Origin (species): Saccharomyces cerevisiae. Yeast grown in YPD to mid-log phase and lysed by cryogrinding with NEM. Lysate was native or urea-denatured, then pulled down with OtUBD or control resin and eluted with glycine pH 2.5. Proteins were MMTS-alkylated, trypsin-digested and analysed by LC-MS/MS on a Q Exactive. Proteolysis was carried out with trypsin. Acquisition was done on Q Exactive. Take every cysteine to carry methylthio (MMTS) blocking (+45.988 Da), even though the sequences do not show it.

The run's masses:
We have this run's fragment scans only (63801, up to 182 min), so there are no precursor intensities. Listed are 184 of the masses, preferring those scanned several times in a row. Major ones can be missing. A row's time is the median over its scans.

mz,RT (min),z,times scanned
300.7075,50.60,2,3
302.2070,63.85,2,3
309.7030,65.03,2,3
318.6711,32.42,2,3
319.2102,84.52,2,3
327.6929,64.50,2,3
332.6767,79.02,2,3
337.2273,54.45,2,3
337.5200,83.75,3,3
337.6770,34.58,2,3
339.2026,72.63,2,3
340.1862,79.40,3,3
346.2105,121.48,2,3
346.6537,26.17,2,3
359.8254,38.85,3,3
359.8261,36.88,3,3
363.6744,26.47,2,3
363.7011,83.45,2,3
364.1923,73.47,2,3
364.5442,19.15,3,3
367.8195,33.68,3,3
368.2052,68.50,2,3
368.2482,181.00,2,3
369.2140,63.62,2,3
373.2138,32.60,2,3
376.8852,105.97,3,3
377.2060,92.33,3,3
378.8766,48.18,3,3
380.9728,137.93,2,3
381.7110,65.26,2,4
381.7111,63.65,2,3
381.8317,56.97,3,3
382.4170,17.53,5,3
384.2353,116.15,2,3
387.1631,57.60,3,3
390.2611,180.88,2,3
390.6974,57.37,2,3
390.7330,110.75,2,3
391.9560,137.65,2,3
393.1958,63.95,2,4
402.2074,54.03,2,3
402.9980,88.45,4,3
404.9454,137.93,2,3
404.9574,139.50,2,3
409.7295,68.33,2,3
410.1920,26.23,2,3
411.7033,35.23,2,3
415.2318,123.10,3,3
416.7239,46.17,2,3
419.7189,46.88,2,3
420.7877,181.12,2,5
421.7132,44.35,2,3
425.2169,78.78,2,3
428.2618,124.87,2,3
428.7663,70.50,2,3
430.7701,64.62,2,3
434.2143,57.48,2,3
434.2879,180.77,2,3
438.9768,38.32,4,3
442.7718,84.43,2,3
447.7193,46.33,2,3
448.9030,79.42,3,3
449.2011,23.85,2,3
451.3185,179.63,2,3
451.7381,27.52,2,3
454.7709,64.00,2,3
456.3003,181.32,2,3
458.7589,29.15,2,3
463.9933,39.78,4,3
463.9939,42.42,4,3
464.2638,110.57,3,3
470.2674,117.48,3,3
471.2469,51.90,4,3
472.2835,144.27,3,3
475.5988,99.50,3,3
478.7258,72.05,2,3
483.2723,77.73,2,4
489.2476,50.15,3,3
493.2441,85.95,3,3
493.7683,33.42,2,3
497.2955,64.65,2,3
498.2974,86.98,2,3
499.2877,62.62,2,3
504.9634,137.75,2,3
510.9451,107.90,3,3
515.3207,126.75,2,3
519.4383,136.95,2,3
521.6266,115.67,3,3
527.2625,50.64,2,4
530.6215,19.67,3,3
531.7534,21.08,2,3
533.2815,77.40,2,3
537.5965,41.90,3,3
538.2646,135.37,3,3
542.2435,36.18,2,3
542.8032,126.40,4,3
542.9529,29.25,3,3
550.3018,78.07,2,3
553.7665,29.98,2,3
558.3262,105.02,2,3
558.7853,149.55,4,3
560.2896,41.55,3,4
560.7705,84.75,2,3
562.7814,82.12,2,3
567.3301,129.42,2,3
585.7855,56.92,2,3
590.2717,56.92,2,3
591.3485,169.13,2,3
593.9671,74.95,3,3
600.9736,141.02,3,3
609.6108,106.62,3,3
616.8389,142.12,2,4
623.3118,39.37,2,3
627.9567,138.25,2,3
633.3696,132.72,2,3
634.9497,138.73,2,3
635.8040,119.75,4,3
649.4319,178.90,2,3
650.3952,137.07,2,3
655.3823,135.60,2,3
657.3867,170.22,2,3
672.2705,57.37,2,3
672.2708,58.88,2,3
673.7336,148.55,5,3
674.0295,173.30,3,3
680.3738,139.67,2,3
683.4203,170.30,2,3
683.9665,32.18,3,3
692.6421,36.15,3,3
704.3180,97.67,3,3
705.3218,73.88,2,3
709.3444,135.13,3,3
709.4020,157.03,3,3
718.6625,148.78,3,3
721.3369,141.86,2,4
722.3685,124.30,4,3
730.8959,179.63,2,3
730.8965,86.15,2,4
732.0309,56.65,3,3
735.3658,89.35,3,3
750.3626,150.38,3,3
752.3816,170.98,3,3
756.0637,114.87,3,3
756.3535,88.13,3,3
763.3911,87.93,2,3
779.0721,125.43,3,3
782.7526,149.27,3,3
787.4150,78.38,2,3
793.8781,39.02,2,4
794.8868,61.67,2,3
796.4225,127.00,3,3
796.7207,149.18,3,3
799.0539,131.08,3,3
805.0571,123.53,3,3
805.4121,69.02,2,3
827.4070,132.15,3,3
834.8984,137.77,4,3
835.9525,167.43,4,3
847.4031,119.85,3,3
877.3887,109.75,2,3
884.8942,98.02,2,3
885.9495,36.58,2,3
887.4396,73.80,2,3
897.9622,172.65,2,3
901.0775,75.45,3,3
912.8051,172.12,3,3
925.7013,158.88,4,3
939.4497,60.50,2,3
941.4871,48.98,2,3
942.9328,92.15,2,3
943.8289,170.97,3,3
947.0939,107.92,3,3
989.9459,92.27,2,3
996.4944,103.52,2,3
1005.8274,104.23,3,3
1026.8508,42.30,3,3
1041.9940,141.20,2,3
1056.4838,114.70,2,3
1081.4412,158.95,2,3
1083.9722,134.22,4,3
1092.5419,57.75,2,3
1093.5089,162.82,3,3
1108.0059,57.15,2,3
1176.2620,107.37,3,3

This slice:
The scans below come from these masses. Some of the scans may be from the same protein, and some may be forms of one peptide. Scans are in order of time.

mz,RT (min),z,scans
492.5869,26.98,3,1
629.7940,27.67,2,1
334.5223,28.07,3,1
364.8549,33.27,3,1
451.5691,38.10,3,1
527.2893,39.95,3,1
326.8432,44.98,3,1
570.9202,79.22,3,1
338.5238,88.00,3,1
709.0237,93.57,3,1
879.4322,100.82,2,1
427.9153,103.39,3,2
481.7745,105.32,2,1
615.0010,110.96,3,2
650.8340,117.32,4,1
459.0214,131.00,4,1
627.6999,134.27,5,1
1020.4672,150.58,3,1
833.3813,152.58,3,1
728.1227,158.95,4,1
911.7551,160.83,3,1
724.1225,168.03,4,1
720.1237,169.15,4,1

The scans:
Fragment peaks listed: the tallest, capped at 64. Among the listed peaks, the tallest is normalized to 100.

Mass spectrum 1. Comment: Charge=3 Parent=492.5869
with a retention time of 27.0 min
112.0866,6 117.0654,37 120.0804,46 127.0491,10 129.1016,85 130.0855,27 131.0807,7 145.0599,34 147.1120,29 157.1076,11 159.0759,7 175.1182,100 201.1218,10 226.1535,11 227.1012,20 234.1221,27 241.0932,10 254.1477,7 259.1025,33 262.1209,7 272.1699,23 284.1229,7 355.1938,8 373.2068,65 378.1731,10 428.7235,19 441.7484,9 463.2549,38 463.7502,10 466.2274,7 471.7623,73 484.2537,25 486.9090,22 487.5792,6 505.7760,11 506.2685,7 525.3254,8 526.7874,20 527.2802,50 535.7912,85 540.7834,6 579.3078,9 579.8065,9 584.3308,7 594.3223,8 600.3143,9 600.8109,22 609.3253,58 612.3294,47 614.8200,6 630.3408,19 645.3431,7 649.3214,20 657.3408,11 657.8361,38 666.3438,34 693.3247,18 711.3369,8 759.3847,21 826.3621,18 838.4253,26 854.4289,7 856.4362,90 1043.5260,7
Top candidate: GSNFQSSSRPPRR
Conf.: 99%
Also possible: none in contention
Explained peaks: 175.1182 (y(1)) | 525.3254 (y(4)) | 471.7623 (y(8)^2+) | 535.7912 (y(9)^2+) | 609.3253 (y(10)^2+) | 666.3438 (y(11)^2+) | 145.0599 (b(2)) | 259.1025 (b(3)) | 157.1076 (y(1)-18) | 526.7874 (y(9)-18^2+) | 527.2802 (y(9)-17^2+) | 600.3143 (y(10)-18^2+) | 600.8109 (y(10)-17^2+) | 657.3408 (y(11)-18^2+) | 657.8361 (y(11)-17^2+) | 127.0491 (b(2)-18) | 241.0932 (b(3)-18) | 117.0654 (a(2)) | 486.9090 (prec-17^3+) | 112.0866 (Imm-R-17) | 120.0804 (Imm-F)

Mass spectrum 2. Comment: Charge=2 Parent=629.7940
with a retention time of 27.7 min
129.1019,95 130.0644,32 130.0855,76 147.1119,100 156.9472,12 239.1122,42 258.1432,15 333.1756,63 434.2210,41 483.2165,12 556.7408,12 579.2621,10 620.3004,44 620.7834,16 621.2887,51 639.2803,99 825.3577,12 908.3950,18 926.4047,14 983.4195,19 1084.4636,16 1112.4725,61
Top candidate: THREDWTGEK
Conf.: 99%
Also possible: none in contention
Explained peaks: 147.1119 (y(1)) | 333.1756 (y(3)) | 434.2210 (y(4)) | 620.3004 (y(5)) | 579.2621 (y(9)^2+) | 239.1122 (b(2)) | 639.2803 (b(5)) | 825.3577 (b(6)) | 926.4047 (b(7)) | 983.4195 (b(8)) | 1112.4725 (b(9)) | 556.7408 (b(9)^2+) | 129.1019 (y(1)-18) | 130.0855 (y(1)-17) | 258.1432 (y(2)-18) | 908.3950 (b(7)-18) | 483.2165 (b(8)-18^2+) | 620.7834 (prec-18^2+)

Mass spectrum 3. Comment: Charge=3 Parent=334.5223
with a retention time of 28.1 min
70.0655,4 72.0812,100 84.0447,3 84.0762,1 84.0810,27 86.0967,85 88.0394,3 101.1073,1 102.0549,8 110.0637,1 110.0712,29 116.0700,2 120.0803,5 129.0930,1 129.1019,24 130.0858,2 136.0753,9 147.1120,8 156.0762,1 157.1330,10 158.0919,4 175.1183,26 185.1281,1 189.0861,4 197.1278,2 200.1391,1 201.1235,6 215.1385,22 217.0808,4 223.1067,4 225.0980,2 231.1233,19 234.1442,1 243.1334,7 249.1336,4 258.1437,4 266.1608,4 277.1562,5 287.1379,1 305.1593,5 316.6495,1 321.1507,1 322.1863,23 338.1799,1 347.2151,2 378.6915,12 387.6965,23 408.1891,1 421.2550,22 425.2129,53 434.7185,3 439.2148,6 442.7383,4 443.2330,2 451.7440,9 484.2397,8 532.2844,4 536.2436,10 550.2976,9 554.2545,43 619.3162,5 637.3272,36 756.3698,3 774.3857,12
Top candidate: VKHSEVFR
Conf.: 99%
Also possible: none in contention
Explained peaks: 175.1183 (y(1)) | 322.1863 (y(2)) | 421.2550 (y(3)) | 550.2976 (y(4)) | 637.3272 (y(5)) | 774.3857 (y(6)) | 387.6965 (y(6)^2+) | 451.7440 (y(7)^2+) | 158.0919 (y(1)-17) | 305.1593 (y(2)-17) | 532.2844 (y(4)-18) | 619.3162 (y(5)-18) | 756.3698 (y(6)-18) | 378.6915 (y(6)-18^2+) | 442.7383 (y(7)-18^2+) | 443.2330 (y(7)-17^2+) | 347.2151 (b(3)-18) | 189.0861 (internal-SE-28) | 217.0808 (internal-SE) | 225.0980 (internal-HS) | 266.1608 (internal-KH) | 72.0812 (Imm-V) | 84.0447 (Imm-E-18) | 84.0810 (Imm-K-17) | 101.1073 (Imm-K) | 102.0549 (Imm-E) | 110.0712 (Imm-H) | 120.0803 (Imm-F)

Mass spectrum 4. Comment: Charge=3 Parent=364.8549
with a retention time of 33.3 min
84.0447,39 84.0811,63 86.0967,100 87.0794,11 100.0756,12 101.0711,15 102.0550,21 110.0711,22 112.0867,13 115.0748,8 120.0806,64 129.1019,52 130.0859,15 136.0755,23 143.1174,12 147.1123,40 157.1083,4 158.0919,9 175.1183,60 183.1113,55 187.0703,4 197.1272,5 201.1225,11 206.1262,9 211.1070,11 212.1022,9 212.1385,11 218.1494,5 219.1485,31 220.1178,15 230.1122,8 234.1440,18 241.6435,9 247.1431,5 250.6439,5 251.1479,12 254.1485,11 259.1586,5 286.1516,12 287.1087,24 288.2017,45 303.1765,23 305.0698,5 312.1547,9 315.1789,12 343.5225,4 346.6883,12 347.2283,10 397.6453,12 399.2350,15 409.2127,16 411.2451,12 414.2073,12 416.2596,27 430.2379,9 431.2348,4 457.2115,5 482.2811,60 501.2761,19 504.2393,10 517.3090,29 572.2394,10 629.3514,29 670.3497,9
Top candidate: M(ox)KFGEHLSK
Conf.: 99%
Also possible: none in contention
Explained peaks: 147.1123 (y(1)) | 234.1440 (y(2)) | 347.2283 (y(3)) | 670.3497 (y(6)) | 409.2127 (y(7)^2+) | 129.1019 (y(1)-18) | 130.0859 (y(1)-17) | 212.1385 (b(2)-64) | 343.5225 (prec-64^3+) | 84.0447 (Imm-E-18) | 84.0811 (Imm-K-17) | 86.0967 (Imm-L/I) | 102.0550 (Imm-E) | 110.0711 (Imm-H) | 120.0806 (Imm-F)

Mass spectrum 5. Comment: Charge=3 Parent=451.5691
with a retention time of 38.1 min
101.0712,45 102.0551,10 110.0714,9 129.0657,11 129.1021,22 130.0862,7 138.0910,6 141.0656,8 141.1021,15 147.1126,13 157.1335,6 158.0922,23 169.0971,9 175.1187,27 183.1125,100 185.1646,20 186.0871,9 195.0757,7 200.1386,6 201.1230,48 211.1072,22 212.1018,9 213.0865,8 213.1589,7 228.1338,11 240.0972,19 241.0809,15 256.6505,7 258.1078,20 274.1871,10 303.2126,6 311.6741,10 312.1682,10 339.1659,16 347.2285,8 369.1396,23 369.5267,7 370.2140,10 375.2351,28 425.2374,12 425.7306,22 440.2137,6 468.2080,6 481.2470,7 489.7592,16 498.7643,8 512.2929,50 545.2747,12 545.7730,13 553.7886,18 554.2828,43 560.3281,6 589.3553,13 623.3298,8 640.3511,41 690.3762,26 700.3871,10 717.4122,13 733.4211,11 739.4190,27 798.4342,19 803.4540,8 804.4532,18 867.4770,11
Top candidate: EVQEQVQHTVR
Conf.: 98%
Also possible: none in contention
Explained peaks: 175.1187 (y(1)) | 274.1871 (y(2)) | 375.2351 (y(3)) | 512.2929 (y(4)) | 256.6505 (y(4)^2+) | 640.3511 (y(5)) | 739.4190 (y(6)) | 370.2140 (y(6)^2+) | 867.4770 (y(7)) | 498.7643 (y(8)^2+) | 158.0922 (y(1)-17) | 623.3298 (y(5)-17) | 311.6741 (y(5)-18^2+) | 312.1682 (y(5)-17^2+) | 425.2374 (y(7)-18^2+) | 425.7306 (y(7)-17^2+) | 489.7592 (y(8)-18^2+) | 553.7886 (y(9)-18^2+) | 554.2828 (y(9)-17^2+) | 211.1072 (b(2)-18) | 339.1659 (b(3)-18) | 468.2080 (b(4)-18) | 102.0551 (a(1)) | 201.1230 (a(2)) | 200.1386 (internal-VQ-28) | 228.1338 (internal-VQ) | 240.0972 (internal-QE-18) | 258.1078 (internal-QE) | 101.0712 (Imm-Q) | 110.0714 (Imm-H)

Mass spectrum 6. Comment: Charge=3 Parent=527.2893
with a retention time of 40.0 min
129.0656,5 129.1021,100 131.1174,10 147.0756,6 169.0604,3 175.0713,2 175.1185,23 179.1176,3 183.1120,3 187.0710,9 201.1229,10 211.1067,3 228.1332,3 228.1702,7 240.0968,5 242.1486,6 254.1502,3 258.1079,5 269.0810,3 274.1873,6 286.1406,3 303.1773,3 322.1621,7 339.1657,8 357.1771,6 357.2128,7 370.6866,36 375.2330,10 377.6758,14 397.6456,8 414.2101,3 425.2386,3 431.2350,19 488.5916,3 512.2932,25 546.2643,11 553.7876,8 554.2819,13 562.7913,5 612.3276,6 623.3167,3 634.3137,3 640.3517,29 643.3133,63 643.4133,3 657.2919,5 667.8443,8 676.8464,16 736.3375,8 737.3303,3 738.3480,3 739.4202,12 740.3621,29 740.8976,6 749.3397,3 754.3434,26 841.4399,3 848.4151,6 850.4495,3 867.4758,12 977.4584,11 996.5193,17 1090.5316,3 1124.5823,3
Relative to scan 5, the neutral mass is about 227.16 Da heavier. Shared peaks include that scan's y(1), y(2), y(3), y(4), y(5), y(6) and y(7).
Top candidate: VKEVQEQVQHTVR
Conf.: 99%
Also possible: none in contention
Explained peaks: 175.1185 (y(1)) | 274.1873 (y(2)) | 375.2330 (y(3)) | 512.2932 (y(4)) | 640.3517 (y(5)) | 739.4202 (y(6)) | 867.4758 (y(7)) | 996.5193 (y(8)) | 1124.5823 (y(9)) | 562.7913 (y(9)^2+) | 612.3276 (y(10)^2+) | 676.8464 (y(11)^2+) | 740.8976 (y(12)^2+) | 228.1702 (b(2)) | 357.2128 (b(3)) | 841.4399 (b(7)) | 179.1176 (y(3)-18^2+) | 850.4495 (y(7)-17) | 425.2386 (y(7)-18^2+) | 553.7876 (y(9)-18^2+) | 554.2819 (y(9)-17^2+) | 667.8443 (y(11)-18^2+) | 339.1657 (internal-EVQ-18) | 357.1771 (internal-EVQ)

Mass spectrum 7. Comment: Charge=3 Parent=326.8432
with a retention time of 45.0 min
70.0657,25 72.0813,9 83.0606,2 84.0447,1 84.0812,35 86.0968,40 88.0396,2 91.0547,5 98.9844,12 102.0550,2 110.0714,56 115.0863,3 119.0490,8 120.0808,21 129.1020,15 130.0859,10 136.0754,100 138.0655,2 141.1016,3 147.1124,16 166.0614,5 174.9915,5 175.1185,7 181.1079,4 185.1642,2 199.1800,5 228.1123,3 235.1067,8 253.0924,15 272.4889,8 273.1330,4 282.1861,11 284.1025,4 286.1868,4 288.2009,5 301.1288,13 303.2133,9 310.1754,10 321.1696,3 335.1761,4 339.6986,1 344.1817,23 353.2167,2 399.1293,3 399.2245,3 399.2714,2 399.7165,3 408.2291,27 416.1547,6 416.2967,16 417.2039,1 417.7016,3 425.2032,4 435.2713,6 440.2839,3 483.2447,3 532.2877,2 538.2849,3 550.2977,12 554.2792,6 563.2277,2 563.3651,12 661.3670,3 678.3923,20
Top candidate: YHDFLRK
Conf.: 99%
Also possible: none in contention
Explained peaks: 147.1124 (y(1)) | 303.2133 (y(2)) | 416.2967 (y(3)) | 563.3651 (y(4)) | 282.1861 (y(4)^2+) | 678.3923 (y(5)) | 339.6986 (y(5)^2+) | 408.2291 (y(6)^2+) | 272.4889 (y(6)^3+) | 301.1288 (b(2)) | 416.1547 (b(3)) | 563.2277 (b(4)) | 129.1020 (y(1)-18) | 130.0859 (y(1)-17) | 286.1868 (y(2)-17) | 399.2714 (y(3)-17) | 661.3670 (y(5)-17) | 399.2245 (y(6)-18^2+) | 399.7165 (y(6)-17^2+) | 273.1330 (a(2)) | 321.1696 (prec-17^3+) | 253.0924 (internal-HD) | 532.2877 (internal-DFLR) | 84.0812 (Imm-K-17) | 86.0968 (Imm-L/I) | 88.0396 (Imm-D) | 110.0714 (Imm-H) | 120.0808 (Imm-F) | 136.0754 (Imm-Y)

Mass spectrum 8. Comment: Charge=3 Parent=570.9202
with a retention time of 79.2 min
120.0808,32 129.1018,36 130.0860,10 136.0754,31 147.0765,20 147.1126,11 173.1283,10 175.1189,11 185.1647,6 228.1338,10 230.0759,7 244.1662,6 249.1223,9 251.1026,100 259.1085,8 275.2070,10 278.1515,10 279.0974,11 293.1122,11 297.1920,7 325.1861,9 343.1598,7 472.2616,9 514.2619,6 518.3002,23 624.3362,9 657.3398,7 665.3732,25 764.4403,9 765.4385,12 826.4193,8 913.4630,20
Top candidate: DYEFDQSTTSFDKK
Conf.: 90%
Also possible: none in contention
Explained peaks: 147.1126 (y(1)) | 275.2070 (y(2)) | 624.3362 (y(5)) | 913.4630 (y(8)) | 279.0974 (b(2)) | 129.1018 (y(1)-18) | 130.0860 (y(1)-17) | 251.1026 (a(2)) | 293.1122 (internal-YE) | 120.0808 (Imm-F) | 136.0754 (Imm-Y)

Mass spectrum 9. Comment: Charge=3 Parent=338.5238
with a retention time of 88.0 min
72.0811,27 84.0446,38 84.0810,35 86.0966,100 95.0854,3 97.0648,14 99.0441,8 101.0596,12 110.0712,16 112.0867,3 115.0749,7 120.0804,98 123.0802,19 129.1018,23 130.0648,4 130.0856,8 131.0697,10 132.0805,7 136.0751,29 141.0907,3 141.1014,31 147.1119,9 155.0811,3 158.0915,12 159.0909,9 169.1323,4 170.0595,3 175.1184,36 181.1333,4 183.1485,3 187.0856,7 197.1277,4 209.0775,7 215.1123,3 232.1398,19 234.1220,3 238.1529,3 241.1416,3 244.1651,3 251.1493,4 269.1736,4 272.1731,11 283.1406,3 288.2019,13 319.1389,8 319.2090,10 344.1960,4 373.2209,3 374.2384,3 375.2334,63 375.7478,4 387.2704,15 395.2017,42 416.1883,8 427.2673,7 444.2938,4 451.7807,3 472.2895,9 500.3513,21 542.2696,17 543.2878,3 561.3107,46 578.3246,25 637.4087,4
Top candidate: KFPVFYGR
Conf.: 99%
Also possible: none in contention
Explained peaks: 175.1184 (y(1)) | 232.1398 (y(2)) | 395.2017 (y(3)) | 542.2696 (y(4)) | 373.2209 (b(3)) | 472.2895 (b(4)) | 158.0915 (y(1)-17) | 215.1123 (y(2)-17) | 444.2938 (a(4)) | 344.1960 (internal-FPV) | 72.0811 (Imm-V) | 84.0810 (Imm-K-17) | 112.0867 (Imm-R-17) | 120.0804 (Imm-F) | 136.0751 (Imm-Y)

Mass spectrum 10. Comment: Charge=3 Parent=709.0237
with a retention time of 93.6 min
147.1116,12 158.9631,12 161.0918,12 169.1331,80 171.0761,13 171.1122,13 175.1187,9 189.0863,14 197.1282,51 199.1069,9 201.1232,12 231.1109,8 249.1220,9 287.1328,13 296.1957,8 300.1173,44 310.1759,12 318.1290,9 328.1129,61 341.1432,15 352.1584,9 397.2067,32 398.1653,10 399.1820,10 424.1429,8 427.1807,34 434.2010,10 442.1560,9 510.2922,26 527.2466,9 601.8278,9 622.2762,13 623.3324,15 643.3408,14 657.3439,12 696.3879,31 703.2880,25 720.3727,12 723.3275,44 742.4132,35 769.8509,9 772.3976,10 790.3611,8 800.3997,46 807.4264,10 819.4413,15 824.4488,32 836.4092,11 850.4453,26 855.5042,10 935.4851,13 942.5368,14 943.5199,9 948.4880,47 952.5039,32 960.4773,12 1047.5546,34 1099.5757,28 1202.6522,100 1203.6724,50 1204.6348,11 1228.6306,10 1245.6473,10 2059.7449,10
Top candidate: DDPVVGPDQPYSIVEKNPR
Conf.: 99%
Also possible: none in contention
Explained peaks: 175.1187 (y(1)) | 643.3408 (y(5)) | 742.4132 (y(6)) | 855.5042 (y(7)) | 942.5368 (y(8)) | 1202.6522 (y(10)) | 601.8278 (y(10)^2+) | 800.3997 (y(14)^2+) | 328.1129 (b(3)) | 427.1807 (b(4)) | 657.3439 (y(11)-17^2+) | 300.1173 (a(3)) | 296.1957 (internal-PVV) | 341.1432 (internal-PDQ) | 398.1653 (internal-GPDQ)
Probable second peptide in the scan: TSEFQQSVLSYK (2+, m/z 708.85): 147.1116 (y(1)) | 189.0863 (b(2)) | 310.1759 (y(2)) | 318.1290 (b(3)) | 397.2067 (y(3)) | 510.2922 (y(4)) | 696.3879 (y(6)) | 824.4488 (y(7)) | 952.5039 (y(8)) | 1099.5757 (y(9))

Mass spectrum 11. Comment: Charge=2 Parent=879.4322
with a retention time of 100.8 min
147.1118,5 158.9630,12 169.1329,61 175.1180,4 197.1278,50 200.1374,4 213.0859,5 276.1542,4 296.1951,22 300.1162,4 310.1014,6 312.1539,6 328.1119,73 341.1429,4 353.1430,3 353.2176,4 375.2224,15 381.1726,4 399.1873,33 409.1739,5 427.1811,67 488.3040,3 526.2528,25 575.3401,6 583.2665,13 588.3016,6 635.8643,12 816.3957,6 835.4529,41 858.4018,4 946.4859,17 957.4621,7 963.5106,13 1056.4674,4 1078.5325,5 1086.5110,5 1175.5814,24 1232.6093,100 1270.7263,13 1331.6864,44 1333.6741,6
Against scan 10, this peptide measures about 367.20 Da lighter. The peaks in common include scan 10's b(3) and b(4). Moved by the same mass: that scan's y(6) to 375.2224 (y(3) here), y(7) to 488.3040 (y(4) here), y(8) to 575.3401 (y(5) here), y(10) to 835.4529 (y(7) here).
Top candidate: DDPVVGPDQPYSIVEK
Conf.: 95%
Also possible: none in contention
Explained peaks: 147.1118 (y(1)) | 276.1542 (y(2)) | 375.2224 (y(3)) | 488.3040 (y(4)) | 575.3401 (y(5)) | 835.4529 (y(7)) | 963.5106 (y(8)) | 1078.5325 (y(9)) | 1175.5814 (y(10)) | 588.3016 (y(10)^2+) | 1232.6093 (y(11)) | 1331.6864 (y(12)) | 328.1119 (b(3)) | 427.1811 (b(4)) | 526.2528 (b(5)) | 583.2665 (b(6)) | 946.4859 (y(8)-17) | 310.1014 (b(3)-18) | 409.1739 (b(4)-18) | 300.1162 (a(3)) | 399.1873 (a(4)) | 169.1329 (internal-PV-28) | 197.1278 (internal-PV) | 213.0859 (internal-DP) | 296.1951 (internal-PVV) | 312.1539 (internal-DPV) | 341.1429 (internal-PDQ) | 353.2176 (internal-PVVG)

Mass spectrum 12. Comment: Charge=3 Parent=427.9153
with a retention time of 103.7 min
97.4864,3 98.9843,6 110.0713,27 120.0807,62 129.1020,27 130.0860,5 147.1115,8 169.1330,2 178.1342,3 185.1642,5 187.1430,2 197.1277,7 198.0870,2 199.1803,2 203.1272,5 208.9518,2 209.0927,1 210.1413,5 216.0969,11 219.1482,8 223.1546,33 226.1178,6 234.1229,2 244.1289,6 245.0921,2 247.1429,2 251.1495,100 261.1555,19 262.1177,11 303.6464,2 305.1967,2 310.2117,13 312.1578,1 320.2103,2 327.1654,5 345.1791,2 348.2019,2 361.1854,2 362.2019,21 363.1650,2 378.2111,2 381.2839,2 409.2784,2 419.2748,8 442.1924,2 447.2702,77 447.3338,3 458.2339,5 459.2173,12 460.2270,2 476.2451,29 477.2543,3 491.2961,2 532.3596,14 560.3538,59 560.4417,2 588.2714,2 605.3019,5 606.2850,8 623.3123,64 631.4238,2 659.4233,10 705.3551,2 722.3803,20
Top candidate: HLPVLVFNTNK
Conf.: 99%
Also possible: none in contention
Explained peaks: 147.1115 (y(1)) | 261.1555 (y(2)) | 362.2019 (y(3)) | 476.2451 (y(4)) | 623.3123 (y(5)) | 312.1578 (y(5)^2+) | 722.3803 (y(6)) | 251.1495 (b(2)) | 348.2019 (b(3)) | 447.2702 (b(4)) | 560.3538 (b(5)) | 659.4233 (b(6)) | 129.1020 (y(1)-18) | 130.0860 (y(1)-17) | 244.1289 (y(2)-17) | 345.1791 (y(3)-17) | 458.2339 (y(4)-18) | 459.2173 (y(4)-17) | 605.3019 (y(5)-18) | 606.2850 (y(5)-17) | 303.6464 (y(5)-17^2+) | 705.3551 (y(6)-17) | 223.1546 (a(2)) | 320.2103 (a(3)) | 419.2748 (a(4)) | 532.3596 (a(5)) | 631.4238 (a(6)) | 169.1330 (internal-PV-28) | 197.1277 (internal-PV) | 198.0870 (internal-NT-18) | 216.0969 (internal-NT) | 219.1482 (internal-VF-28) | 234.1229 (internal-FN-28) | 247.1429 (internal-VF) | 262.1177 (internal-FN) | 310.2117 (internal-LPV) | 361.1854 (internal-VFN) | 363.1650 (internal-FNT) | 409.2784 (internal-PVLV) | 110.0713 (Imm-H) | 120.0807 (Imm-F)

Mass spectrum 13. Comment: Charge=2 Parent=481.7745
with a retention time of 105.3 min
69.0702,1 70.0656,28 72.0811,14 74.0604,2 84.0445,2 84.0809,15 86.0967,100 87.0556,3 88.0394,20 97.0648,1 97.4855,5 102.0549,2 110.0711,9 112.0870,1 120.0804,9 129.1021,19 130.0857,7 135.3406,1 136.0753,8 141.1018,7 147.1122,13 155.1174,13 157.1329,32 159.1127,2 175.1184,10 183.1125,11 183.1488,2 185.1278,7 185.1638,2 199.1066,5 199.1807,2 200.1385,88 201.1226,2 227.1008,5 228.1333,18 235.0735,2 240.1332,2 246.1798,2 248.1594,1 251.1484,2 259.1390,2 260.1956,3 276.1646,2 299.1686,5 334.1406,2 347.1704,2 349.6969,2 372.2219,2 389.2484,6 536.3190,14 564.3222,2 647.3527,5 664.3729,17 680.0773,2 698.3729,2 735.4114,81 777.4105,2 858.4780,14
Top candidate: NIAQFLTR
Conf.: 99%
Also possible: none in contention
Explained peaks: 175.1184 (y(1)) | 276.1646 (y(2)) | 389.2484 (y(3)) | 536.3190 (y(4)) | 664.3729 (y(5)) | 735.4114 (y(6)) | 228.1333 (b(2)) | 299.1686 (b(3)) | 259.1390 (y(2)-17) | 372.2219 (y(3)-17) | 647.3527 (y(5)-17) | 87.0556 (a(1)) | 200.1385 (a(2)) | 157.1329 (internal-IA-28) | 185.1278 (internal-IA) | 347.1704 (internal-AQF) | 74.0604 (Imm-T) | 84.0445 (Imm-Q-17) | 86.0967 (Imm-L/I) | 112.0870 (Imm-R-17) | 120.0804 (Imm-F)

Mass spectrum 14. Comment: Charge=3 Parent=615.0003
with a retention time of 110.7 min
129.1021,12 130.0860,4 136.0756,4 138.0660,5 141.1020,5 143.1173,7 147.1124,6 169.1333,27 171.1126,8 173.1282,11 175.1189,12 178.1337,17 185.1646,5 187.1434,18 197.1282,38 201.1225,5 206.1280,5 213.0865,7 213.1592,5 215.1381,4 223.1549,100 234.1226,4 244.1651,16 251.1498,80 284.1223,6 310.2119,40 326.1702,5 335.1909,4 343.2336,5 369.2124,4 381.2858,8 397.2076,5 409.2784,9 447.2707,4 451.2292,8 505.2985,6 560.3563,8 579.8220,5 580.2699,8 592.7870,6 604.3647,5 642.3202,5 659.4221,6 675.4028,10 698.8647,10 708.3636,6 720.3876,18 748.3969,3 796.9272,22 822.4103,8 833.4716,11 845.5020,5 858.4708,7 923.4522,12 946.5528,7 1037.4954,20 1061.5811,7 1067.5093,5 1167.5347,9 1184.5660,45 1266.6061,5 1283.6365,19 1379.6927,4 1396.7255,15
Against scan 12, the neutral mass is about 561.26 Da heavier. Recurring here: scan 12's b(2), b(4), b(5) and b(6). Shifted by that mass: scan 12's y(1) to 708.3636 (y(5) here), y(2) to 822.4103 (y(6) here), y(3) to 923.4522 (y(7) here), y(4) to 1037.4954 (y(8) here), y(5) to 1184.5660 (y(9) here).
Top candidate: HLPVLVFNTNKEFER
Conf.: 99%
Also possible: none in contention
Explained peaks: 175.1189 (y(1)) | 451.2292 (y(3)) | 580.2699 (y(4)) | 708.3636 (y(5)) | 822.4103 (y(6)) | 923.4522 (y(7)) | 1037.4954 (y(8)) | 1184.5660 (y(9)) | 592.7870 (y(9)^2+) | 1283.6365 (y(10)) | 642.3202 (y(10)^2+) | 1396.7255 (y(11)) | 698.8647 (y(11)^2+) | 748.3969 (y(12)^2+) | 796.9272 (y(13)^2+) | 251.1498 (b(2)) | 447.2707 (b(4)) | 560.3563 (b(5)) | 659.4221 (b(6)) | 1167.5347 (y(9)-17) | 1266.6061 (y(10)-17) | 1379.6927 (y(11)-17) | 223.1549 (a(2)) | 169.1333 (internal-PV-28) | 185.1646 (internal-VL-28) | 197.1282 (internal-PV) | 213.1592 (internal-VL) | 310.2119 (internal-LPV) | 409.2784 (internal-PVLV)

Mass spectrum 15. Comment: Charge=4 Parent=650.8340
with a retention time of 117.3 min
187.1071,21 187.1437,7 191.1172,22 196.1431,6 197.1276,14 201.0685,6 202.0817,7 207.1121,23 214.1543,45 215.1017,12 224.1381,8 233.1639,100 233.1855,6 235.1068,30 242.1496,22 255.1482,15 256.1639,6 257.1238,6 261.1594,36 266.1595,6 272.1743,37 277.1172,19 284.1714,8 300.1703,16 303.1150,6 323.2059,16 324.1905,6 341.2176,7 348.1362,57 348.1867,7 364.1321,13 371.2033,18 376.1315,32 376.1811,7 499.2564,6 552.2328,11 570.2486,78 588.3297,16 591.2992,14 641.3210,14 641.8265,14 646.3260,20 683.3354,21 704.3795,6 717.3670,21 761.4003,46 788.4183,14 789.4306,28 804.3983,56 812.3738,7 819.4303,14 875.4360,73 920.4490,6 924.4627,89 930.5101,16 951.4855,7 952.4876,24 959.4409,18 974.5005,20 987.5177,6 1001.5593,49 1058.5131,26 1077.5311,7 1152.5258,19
Top candidate: LFSVNSIDHIKENEVASAFQSHK
Conf.: 99%
Also possible: none in contention
Explained peaks: 284.1714 (y(2)) | 371.2033 (y(3)) | 499.2564 (y(4)) | 646.3260 (y(5)) | 717.3670 (y(6)) | 804.3983 (y(7)) | 875.4360 (y(8)) | 974.5005 (y(9)) | 920.4490 (y(16)^2+) | 1077.5311 (y(19)^2+) | 261.1594 (b(2)) | 266.1595 (y(2)-18) | 233.1639 (a(2))

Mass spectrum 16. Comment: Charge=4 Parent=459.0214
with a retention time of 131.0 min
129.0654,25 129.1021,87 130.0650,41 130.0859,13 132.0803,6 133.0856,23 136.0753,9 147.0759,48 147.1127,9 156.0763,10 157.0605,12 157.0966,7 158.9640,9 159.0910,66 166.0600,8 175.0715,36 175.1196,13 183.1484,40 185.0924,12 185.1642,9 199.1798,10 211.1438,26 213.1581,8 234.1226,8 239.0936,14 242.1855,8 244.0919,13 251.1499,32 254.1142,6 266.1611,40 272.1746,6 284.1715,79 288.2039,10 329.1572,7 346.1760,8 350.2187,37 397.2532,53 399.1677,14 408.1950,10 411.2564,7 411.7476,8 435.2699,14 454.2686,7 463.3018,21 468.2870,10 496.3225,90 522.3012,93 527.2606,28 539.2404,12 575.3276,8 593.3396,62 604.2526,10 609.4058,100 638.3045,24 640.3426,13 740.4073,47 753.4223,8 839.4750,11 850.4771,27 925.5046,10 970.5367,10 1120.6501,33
Top candidate: SSSPIIKPDWIIVIHK
Conf.: 99%
Also possible: none in contention
Explained peaks: 147.1127 (y(1)) | 284.1715 (y(2)) | 397.2532 (y(3)) | 496.3225 (y(4)) | 609.4058 (y(5)) | 1120.6501 (y(9)) | 175.0715 (b(2)) | 925.5046 (b(9)) | 129.1021 (y(1)-18) | 130.0859 (y(1)-17) | 266.1611 (y(2)-18) | 157.0605 (b(2)-18) | 244.0919 (b(3)-18) | 147.0759 (a(2)) | 350.2187 (internal-VIH) | 399.1677 (internal-PDW) | 411.2564 (internal-SPII) | 454.2686 (internal-IKPD) | 463.3018 (internal-IVIH) | 527.2606 (internal-KPDW) | 159.0910 (Imm-W)

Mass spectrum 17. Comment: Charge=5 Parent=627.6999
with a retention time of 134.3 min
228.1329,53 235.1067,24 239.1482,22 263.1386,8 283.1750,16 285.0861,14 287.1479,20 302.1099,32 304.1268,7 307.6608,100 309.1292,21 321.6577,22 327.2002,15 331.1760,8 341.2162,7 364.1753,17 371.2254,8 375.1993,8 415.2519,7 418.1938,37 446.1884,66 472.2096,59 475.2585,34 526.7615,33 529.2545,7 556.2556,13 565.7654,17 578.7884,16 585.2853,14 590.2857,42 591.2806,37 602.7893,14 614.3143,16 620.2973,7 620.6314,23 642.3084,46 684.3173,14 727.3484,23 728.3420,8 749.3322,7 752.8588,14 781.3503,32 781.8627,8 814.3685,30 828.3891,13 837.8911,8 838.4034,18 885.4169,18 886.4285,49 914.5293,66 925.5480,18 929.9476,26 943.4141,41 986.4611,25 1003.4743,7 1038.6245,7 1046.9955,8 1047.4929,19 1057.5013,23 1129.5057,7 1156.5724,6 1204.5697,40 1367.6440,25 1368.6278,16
Top candidate: GHNHPVWDVSFSPLGHYFATASHDQTAR
Conf.: 99%
Also possible: none in contention
Explained peaks: 475.2585 (y(4)) | 590.2857 (y(5)) | 727.3484 (y(6)) | 364.1753 (y(6)^2+) | 814.3685 (y(7)) | 885.4169 (y(8)) | 986.4611 (y(9)) | 1057.5013 (y(10)) | 529.2545 (y(10)^2+) | 1204.5697 (y(11)) | 602.7893 (y(11)^2+) | 1367.6440 (y(12)) | 684.3173 (y(12)^2+) | 752.8588 (y(13)^2+) | 781.3503 (y(14)^2+) | 837.8911 (y(15)^2+) | 886.4285 (y(16)^2+) | 591.2806 (y(16)^3+) | 929.9476 (y(17)^2+) | 620.2973 (y(17)^3+) | 1003.4743 (y(18)^2+) | 1046.9955 (y(19)^2+) | 309.1292 (b(3)) | 446.1884 (b(4)) | 642.3084 (b(6)) | 321.6577 (b(6)^2+) | 828.3891 (b(7)) | 943.4141 (b(8)) | 472.2096 (b(8)^2+) | 1129.5057 (b(10)) | 556.2556 (b(10)-18^2+) | 418.1938 (a(4)) | 614.3143 (a(6)) | 235.1067 (internal-SF) | 302.1099 (internal-WD) | 1047.4929 (y(19)^2+ iso1)

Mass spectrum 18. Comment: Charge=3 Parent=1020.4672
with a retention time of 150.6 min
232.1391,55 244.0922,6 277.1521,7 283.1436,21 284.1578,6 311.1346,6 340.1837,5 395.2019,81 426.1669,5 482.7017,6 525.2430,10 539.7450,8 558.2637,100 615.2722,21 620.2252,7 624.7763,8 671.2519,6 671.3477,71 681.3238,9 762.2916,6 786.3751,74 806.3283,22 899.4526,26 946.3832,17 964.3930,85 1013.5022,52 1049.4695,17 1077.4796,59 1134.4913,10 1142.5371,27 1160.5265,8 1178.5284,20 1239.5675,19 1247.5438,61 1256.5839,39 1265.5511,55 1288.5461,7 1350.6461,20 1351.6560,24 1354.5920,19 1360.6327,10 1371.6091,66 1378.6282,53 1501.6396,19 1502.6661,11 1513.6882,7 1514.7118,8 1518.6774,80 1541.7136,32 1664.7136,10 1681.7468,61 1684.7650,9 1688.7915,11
Top candidate: EFEREDSAITSIYFDNENLDLYYGR
Conf.: 99%
Also possible: none in contention
Explained peaks: 232.1391 (y(2)) | 395.2019 (y(3)) | 558.2637 (y(4)) | 671.3477 (y(5)) | 786.3751 (y(6)) | 899.4526 (y(7)) | 1013.5022 (y(8)) | 1142.5371 (y(9)) | 1256.5839 (y(10)) | 1371.6091 (y(11)) | 1518.6774 (y(12)) | 1681.7468 (y(13)) | 806.3283 (b(6)) | 964.3930 (b(8)) | 482.7017 (b(8)^2+) | 1077.4796 (b(9)) | 1178.5284 (b(10)) | 1265.5511 (b(11)) | 1541.7136 (b(13)) | 1239.5675 (y(10)-17) | 1354.5920 (y(11)-17) | 1501.6396 (y(12)-17) | 1664.7136 (y(13)-17) | 946.3832 (b(8)-18) | 1160.5265 (b(10)-18) | 1247.5438 (b(11)-18) | 1360.6327 (b(12)-18) | 244.0922 (internal-NE) | 277.1521 (internal-IY) | 283.1436 (internal-YF-28) | 311.1346 (internal-YF) | 426.1669 (internal-YFD)

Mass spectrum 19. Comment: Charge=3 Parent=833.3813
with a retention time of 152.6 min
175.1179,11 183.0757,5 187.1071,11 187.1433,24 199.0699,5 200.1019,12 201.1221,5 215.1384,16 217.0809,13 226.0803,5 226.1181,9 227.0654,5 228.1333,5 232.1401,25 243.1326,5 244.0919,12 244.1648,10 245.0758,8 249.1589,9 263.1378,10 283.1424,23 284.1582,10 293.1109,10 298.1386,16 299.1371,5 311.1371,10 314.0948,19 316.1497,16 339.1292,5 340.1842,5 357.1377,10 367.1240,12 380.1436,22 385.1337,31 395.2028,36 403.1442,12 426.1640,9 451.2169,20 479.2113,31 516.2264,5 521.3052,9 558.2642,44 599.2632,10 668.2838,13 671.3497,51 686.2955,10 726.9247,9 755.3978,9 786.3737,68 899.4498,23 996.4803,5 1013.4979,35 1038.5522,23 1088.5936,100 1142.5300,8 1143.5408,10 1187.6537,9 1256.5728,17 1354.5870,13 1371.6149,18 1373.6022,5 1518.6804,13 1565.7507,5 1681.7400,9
Compared with scan 18, this peptide measures about 561.26 Da lighter. Recurring here: that scan's y(6), y(7), y(8), y(9), y(10), y(11), y(12) and y(13). Moved by the same mass: that scan's b(6) to 245.0758 (b(2) here), b(8) to 403.1442 (b(4) here), b(9) to 516.2264 (b(5) here).
Top candidate: EDSAITSIYFDNENLDLYYGR
Conf.: 99%
Also possible: none in contention
Explained peaks: 175.1179 (y(1)) | 232.1401 (y(2)) | 395.2028 (y(3)) | 558.2642 (y(4)) | 671.3497 (y(5)) | 786.3737 (y(6)) | 899.4498 (y(7)) | 1013.4979 (y(8)) | 1142.5300 (y(9)) | 1256.5728 (y(10)) | 1371.6149 (y(11)) | 1518.6804 (y(12)) | 1681.7400 (y(13)) | 245.0758 (b(2)) | 403.1442 (b(4)) | 516.2264 (b(5)) | 996.4803 (y(8)-17) | 1354.5870 (y(11)-17) | 227.0654 (b(2)-18) | 314.0948 (b(3)-18) | 385.1337 (b(4)-18) | 599.2632 (b(6)-18) | 686.2955 (b(7)-18) | 217.0809 (a(2)) | 187.1433 (internal-IT-28) | 201.1221 (internal-SI) | 215.1384 (internal-IT) | 226.0803 (internal-NE-18) | 228.1333 (internal-NL) | 244.0919 (internal-NE) | 283.1424 (internal-YF-28) | 311.1371 (internal-YF) | 426.1640 (internal-YFD) | 1143.5408 (y(9) iso1)

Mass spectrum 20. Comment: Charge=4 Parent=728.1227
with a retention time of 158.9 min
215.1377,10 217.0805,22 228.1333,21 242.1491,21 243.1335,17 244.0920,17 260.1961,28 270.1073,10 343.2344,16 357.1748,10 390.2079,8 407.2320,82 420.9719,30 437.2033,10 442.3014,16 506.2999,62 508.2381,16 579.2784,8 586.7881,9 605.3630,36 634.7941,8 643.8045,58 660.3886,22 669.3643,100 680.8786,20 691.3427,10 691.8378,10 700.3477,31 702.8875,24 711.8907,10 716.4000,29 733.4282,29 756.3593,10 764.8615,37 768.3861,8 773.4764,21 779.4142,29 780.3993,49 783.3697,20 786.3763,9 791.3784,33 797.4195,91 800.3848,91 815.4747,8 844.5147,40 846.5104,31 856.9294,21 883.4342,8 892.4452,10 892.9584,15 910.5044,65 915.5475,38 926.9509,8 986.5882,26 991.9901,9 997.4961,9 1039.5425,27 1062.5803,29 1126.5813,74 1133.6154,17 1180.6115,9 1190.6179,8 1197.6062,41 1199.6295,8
Top candidate: EGKKPM(ox)NEIENLEALASEIQYVM(ox)LK
Conf.: 99%
Also possible: none in contention
Explained peaks: 260.1961 (y(2)) | 407.2320 (y(3)) | 506.2999 (y(4)) | 669.3643 (y(5)) | 797.4195 (y(6)) | 910.5044 (y(7)) | 1039.5425 (y(8)) | 1126.5813 (y(9)) | 1197.6062 (y(10)) | 586.7881 (b(10)^2+) | 643.8045 (b(11)^2+) | 700.3477 (b(12)^2+) | 764.8615 (b(13)^2+) | 800.3848 (b(14)^2+) | 856.9294 (b(15)^2+) | 892.4452 (b(16)^2+) | 343.2344 (y(3)-64) | 390.2079 (y(3)-17) | 442.3014 (y(4)-64) | 605.3630 (y(5)-64) | 780.3993 (y(6)-17) | 846.5104 (y(7)-64) | 1062.5803 (y(9)-64) | 1133.6154 (y(10)-64) | 634.7941 (b(11)-18^2+) | 691.3427 (b(12)-18^2+) | 691.8378 (b(12)-17^2+) | 756.3593 (b(13)-17^2+) | 791.3784 (b(14)-18^2+) | 883.4342 (b(16)-18^2+) | 926.9509 (b(17)-18^2+) | 215.1377 (internal-EI-28) | 217.0805 (internal-SE) | 228.1333 (internal-NL) | 242.1491 (internal-IQ) | 243.1335 (internal-EI) | 244.0920 (internal-NE) | 357.1748 (internal-NEI)

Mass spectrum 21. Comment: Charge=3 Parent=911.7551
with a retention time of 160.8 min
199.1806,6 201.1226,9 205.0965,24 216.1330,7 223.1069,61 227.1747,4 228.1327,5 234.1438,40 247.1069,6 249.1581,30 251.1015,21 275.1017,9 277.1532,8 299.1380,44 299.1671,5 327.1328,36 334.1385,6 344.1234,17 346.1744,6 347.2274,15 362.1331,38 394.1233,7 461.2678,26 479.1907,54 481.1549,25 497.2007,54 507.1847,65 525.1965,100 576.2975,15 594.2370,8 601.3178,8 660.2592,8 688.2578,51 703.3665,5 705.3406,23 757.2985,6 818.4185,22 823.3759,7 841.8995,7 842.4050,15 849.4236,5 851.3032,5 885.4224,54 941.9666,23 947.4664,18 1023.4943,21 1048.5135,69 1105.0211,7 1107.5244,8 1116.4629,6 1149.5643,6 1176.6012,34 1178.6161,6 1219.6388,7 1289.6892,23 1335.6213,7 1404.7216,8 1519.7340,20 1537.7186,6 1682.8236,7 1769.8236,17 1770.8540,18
Top candidate: (pyro)-QYSYYYISYDDLKTELEDNLSK
Conf.: 99%
Also possible: none in contention
Explained peaks: 234.1438 (y(2)) | 347.2274 (y(3)) | 461.2678 (y(4)) | 576.2975 (y(5)) | 705.3406 (y(6)) | 818.4185 (y(7)) | 947.4664 (y(8)) | 1048.5135 (y(9)) | 1176.6012 (y(10)) | 1289.6892 (y(11)) | 1404.7216 (y(12)) | 1519.7340 (y(13)) | 1682.8236 (y(14)) | 841.8995 (y(14)^2+) | 1769.8236 (y(15)) | 885.4224 (y(15)^2+) | 941.9666 (y(16)^2+) | 1023.4943 (y(17)^2+) | 1105.0211 (y(18)^2+) | 275.1017 (b(2)) | 362.1331 (b(3)) | 525.1965 (b(4)) | 688.2578 (b(5)) | 216.1330 (y(2)-18) | 344.1234 (b(3)-18) | 507.1847 (b(4)-18) | 247.1069 (a(2)) | 334.1385 (a(3)) | 497.2007 (a(4)) | 660.2592 (a(5)) | 201.1226 (internal-IS) | 223.1069 (internal-YS-28) | 228.1327 (internal-NL) | 249.1581 (internal-YI-28) | 251.1015 (internal-YS) | 277.1532 (internal-YI) | 299.1380 (internal-YY-28) | 327.1328 (internal-YY) | 394.1233 (internal-YDD) | 481.1549 (internal-SYDD)

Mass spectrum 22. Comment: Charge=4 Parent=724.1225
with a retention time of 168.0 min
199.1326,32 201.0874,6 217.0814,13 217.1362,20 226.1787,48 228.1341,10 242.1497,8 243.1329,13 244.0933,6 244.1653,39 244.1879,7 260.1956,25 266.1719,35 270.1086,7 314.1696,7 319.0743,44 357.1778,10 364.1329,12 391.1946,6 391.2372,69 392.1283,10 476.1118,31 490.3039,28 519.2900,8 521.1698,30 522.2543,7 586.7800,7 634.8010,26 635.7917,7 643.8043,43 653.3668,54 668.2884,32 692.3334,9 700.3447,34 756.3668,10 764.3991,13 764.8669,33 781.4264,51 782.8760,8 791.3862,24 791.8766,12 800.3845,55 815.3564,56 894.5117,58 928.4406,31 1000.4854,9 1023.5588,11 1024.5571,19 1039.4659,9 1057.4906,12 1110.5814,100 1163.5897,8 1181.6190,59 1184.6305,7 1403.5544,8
Compared with scan 20, the neutral mass is about 16.00 Da lighter. Recurring here: that scan's b(10)^2+, b(11)^2+, b(12)^2+, b(13)^2+, b(14)^2+ and y(2). Shifted by that mass: that scan's y(3) to 391.2372, y(4) to 490.3039, y(5) to 653.3668, y(6) to 781.4264, y(7) to 894.5117.
Top candidate: EGKKPM(ox)NEIENLEALASEIQYVMLK
Conf.: 99%
Also possible: none in contention
Explained peaks: 260.1956 (y(2)) | 391.2372 (y(3)) | 490.3039 (y(4)) | 653.3668 (y(5)) | 781.4264 (y(6)) | 894.5117 (y(7)) | 1023.5588 (y(8)) | 1110.5814 (y(9)) | 1181.6190 (y(10)) | 586.7800 (b(10)^2+) | 643.8043 (b(11)^2+) | 700.3447 (b(12)^2+) | 764.8669 (b(13)^2+) | 800.3845 (b(14)^2+) | 1000.4854 (b(18)^2+) | 764.3991 (y(6)-17) | 634.8010 (b(11)-18^2+) | 791.3862 (b(14)-18^2+) | 791.8766 (b(14)-17^2+) | 201.0874 (internal-EA) | 217.0814 (internal-SE) | 228.1341 (internal-NL) | 242.1497 (internal-IQ) | 243.1329 (internal-EI) | 244.0933 (internal-NE) | 314.1696 (internal-LEA) | 357.1778 (internal-NEI) | 391.1946 (internal-QYV)

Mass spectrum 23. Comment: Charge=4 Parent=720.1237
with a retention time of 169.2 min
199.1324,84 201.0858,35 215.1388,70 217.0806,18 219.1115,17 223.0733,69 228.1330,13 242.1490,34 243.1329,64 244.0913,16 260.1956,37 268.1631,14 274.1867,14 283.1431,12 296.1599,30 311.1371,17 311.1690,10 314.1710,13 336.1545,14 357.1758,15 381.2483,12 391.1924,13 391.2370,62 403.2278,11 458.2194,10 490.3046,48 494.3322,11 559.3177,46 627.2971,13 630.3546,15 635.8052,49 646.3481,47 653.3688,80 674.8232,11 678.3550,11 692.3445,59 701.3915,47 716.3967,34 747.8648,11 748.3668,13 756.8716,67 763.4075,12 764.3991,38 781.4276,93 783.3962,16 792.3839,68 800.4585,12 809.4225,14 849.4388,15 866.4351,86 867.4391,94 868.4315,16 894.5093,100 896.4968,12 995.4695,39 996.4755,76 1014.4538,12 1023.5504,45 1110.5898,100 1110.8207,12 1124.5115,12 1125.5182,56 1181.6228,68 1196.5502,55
Relative to scan 22, this peptide measures about 16.00 Da lighter. The peaks in common include that scan's y(3), y(4), y(5), y(6), y(7), y(8), y(9) and y(10). Shifted by that mass, divided by the ion's charge: scan 22's b(11)^2+ to 635.8052, b(12)^2+ to 692.3445, b(13)^2+ to 756.8716, b(14)^2+ to 792.3839.
Top candidate: EGKKPMNEIENLEALASEIQYVMLK
Conf.: 99%
Also possible: none in contention
Explained peaks: 260.1956 (y(2)) | 391.2370 (y(3)) | 490.3046 (y(4)) | 653.3688 (y(5)) | 781.4276 (y(6)) | 894.5093 (y(7)) | 1023.5504 (y(8)) | 1110.5898 (y(9)) | 1181.6228 (y(10)) | 635.8052 (b(11)^2+) | 692.3445 (b(12)^2+) | 756.8716 (b(13)^2+) | 792.3839 (b(14)^2+) | 764.3991 (y(6)-17) | 627.2971 (b(11)-17^2+) | 747.8648 (b(13)-18^2+) | 748.3668 (b(13)-17^2+) | 201.0858 (internal-EA) | 215.1388 (internal-EI-28) | 217.0806 (internal-SE) | 228.1330 (internal-NL) | 242.1490 (internal-IQ) | 243.1329 (internal-EI) | 244.0913 (internal-NE) | 296.1599 (internal-LEA-18) | 314.1710 (internal-LEA) | 357.1758 (internal-NEI)

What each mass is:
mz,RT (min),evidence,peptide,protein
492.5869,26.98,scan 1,GSNFQSSSRPPRR,TIF3
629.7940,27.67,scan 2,THREDWTGEK,VTC4
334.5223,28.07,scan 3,VKHSEVFR,VTC4
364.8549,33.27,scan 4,M(ox)KFGEHLSK,VTC4
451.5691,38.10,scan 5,EVQEQVQHTVR,VTC4
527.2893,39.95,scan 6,VKEVQEQVQHTVR,VTC4
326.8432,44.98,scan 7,YHDFLRK,RPL16B (or a close relative)
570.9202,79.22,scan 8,DYEFDQSTTSFDKK,EHT1
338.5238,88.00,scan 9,KFPVFYGR,EHT1
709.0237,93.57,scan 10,DDPVVGPDQPYSIVEKNPR,EHT1
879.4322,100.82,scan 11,DDPVVGPDQPYSIVEK,EHT1
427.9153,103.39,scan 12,HLPVLVFNTNK,VTC4
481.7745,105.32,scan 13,NIAQFLTR,EHT1
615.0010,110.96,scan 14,HLPVLVFNTNKEFER,VTC4
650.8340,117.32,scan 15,LFSVNSIDHIKENEVASAFQSHK,TAF5
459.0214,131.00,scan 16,SSSPIIKPDWIIVIHK,RFC5
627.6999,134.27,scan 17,GHNHPVWDVSFSPLGHYFATASHDQTAR,TAF5
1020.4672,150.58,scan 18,EFEREDSAITSIYFDNENLDLYYGR,VTC4
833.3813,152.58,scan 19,EDSAITSIYFDNENLDLYYGR,VTC4
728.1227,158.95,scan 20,EGKKPM(ox)NEIENLEALASEIQYVM(ox)LK,VTC4
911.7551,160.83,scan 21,(pyro)-QYSYYYISYDDLKTELEDNLSK,VTC4
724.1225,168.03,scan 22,EGKKPM(ox)NEIENLEALASEIQYVMLK,VTC4
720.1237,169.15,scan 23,EGKKPMNEIENLEALASEIQYVMLK,VTC4

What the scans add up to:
- Scans 2, 3, 4, 5, 6, 12, 14, 18, 19, 20, 21, 22 and 23: 11 peptides of Vacuolar transporter chaperone complex subunit 4 (VTC4, P47075). These scans cover residues 1-9, 14-35, 65-72, 74-86, 218-253, 282-291 and 324-348 of its 721 residues.
- Scans 8, 9, 10, 11 and 13: 5 peptides of Medium-chain fatty acid ethyl ester synthase/esterase 2 (EHT1, P38295). These scans cover residues 85-92, 115-128, 298-305 and 394-412 of its 451 residues.
- Scans 15 and 17: 2 peptides of SAGA complex/transcription factor TFIID complex subunit TAF5 (TAF5, P38129). These scans cover residues 219-241 and 565-592 of its 798 residues.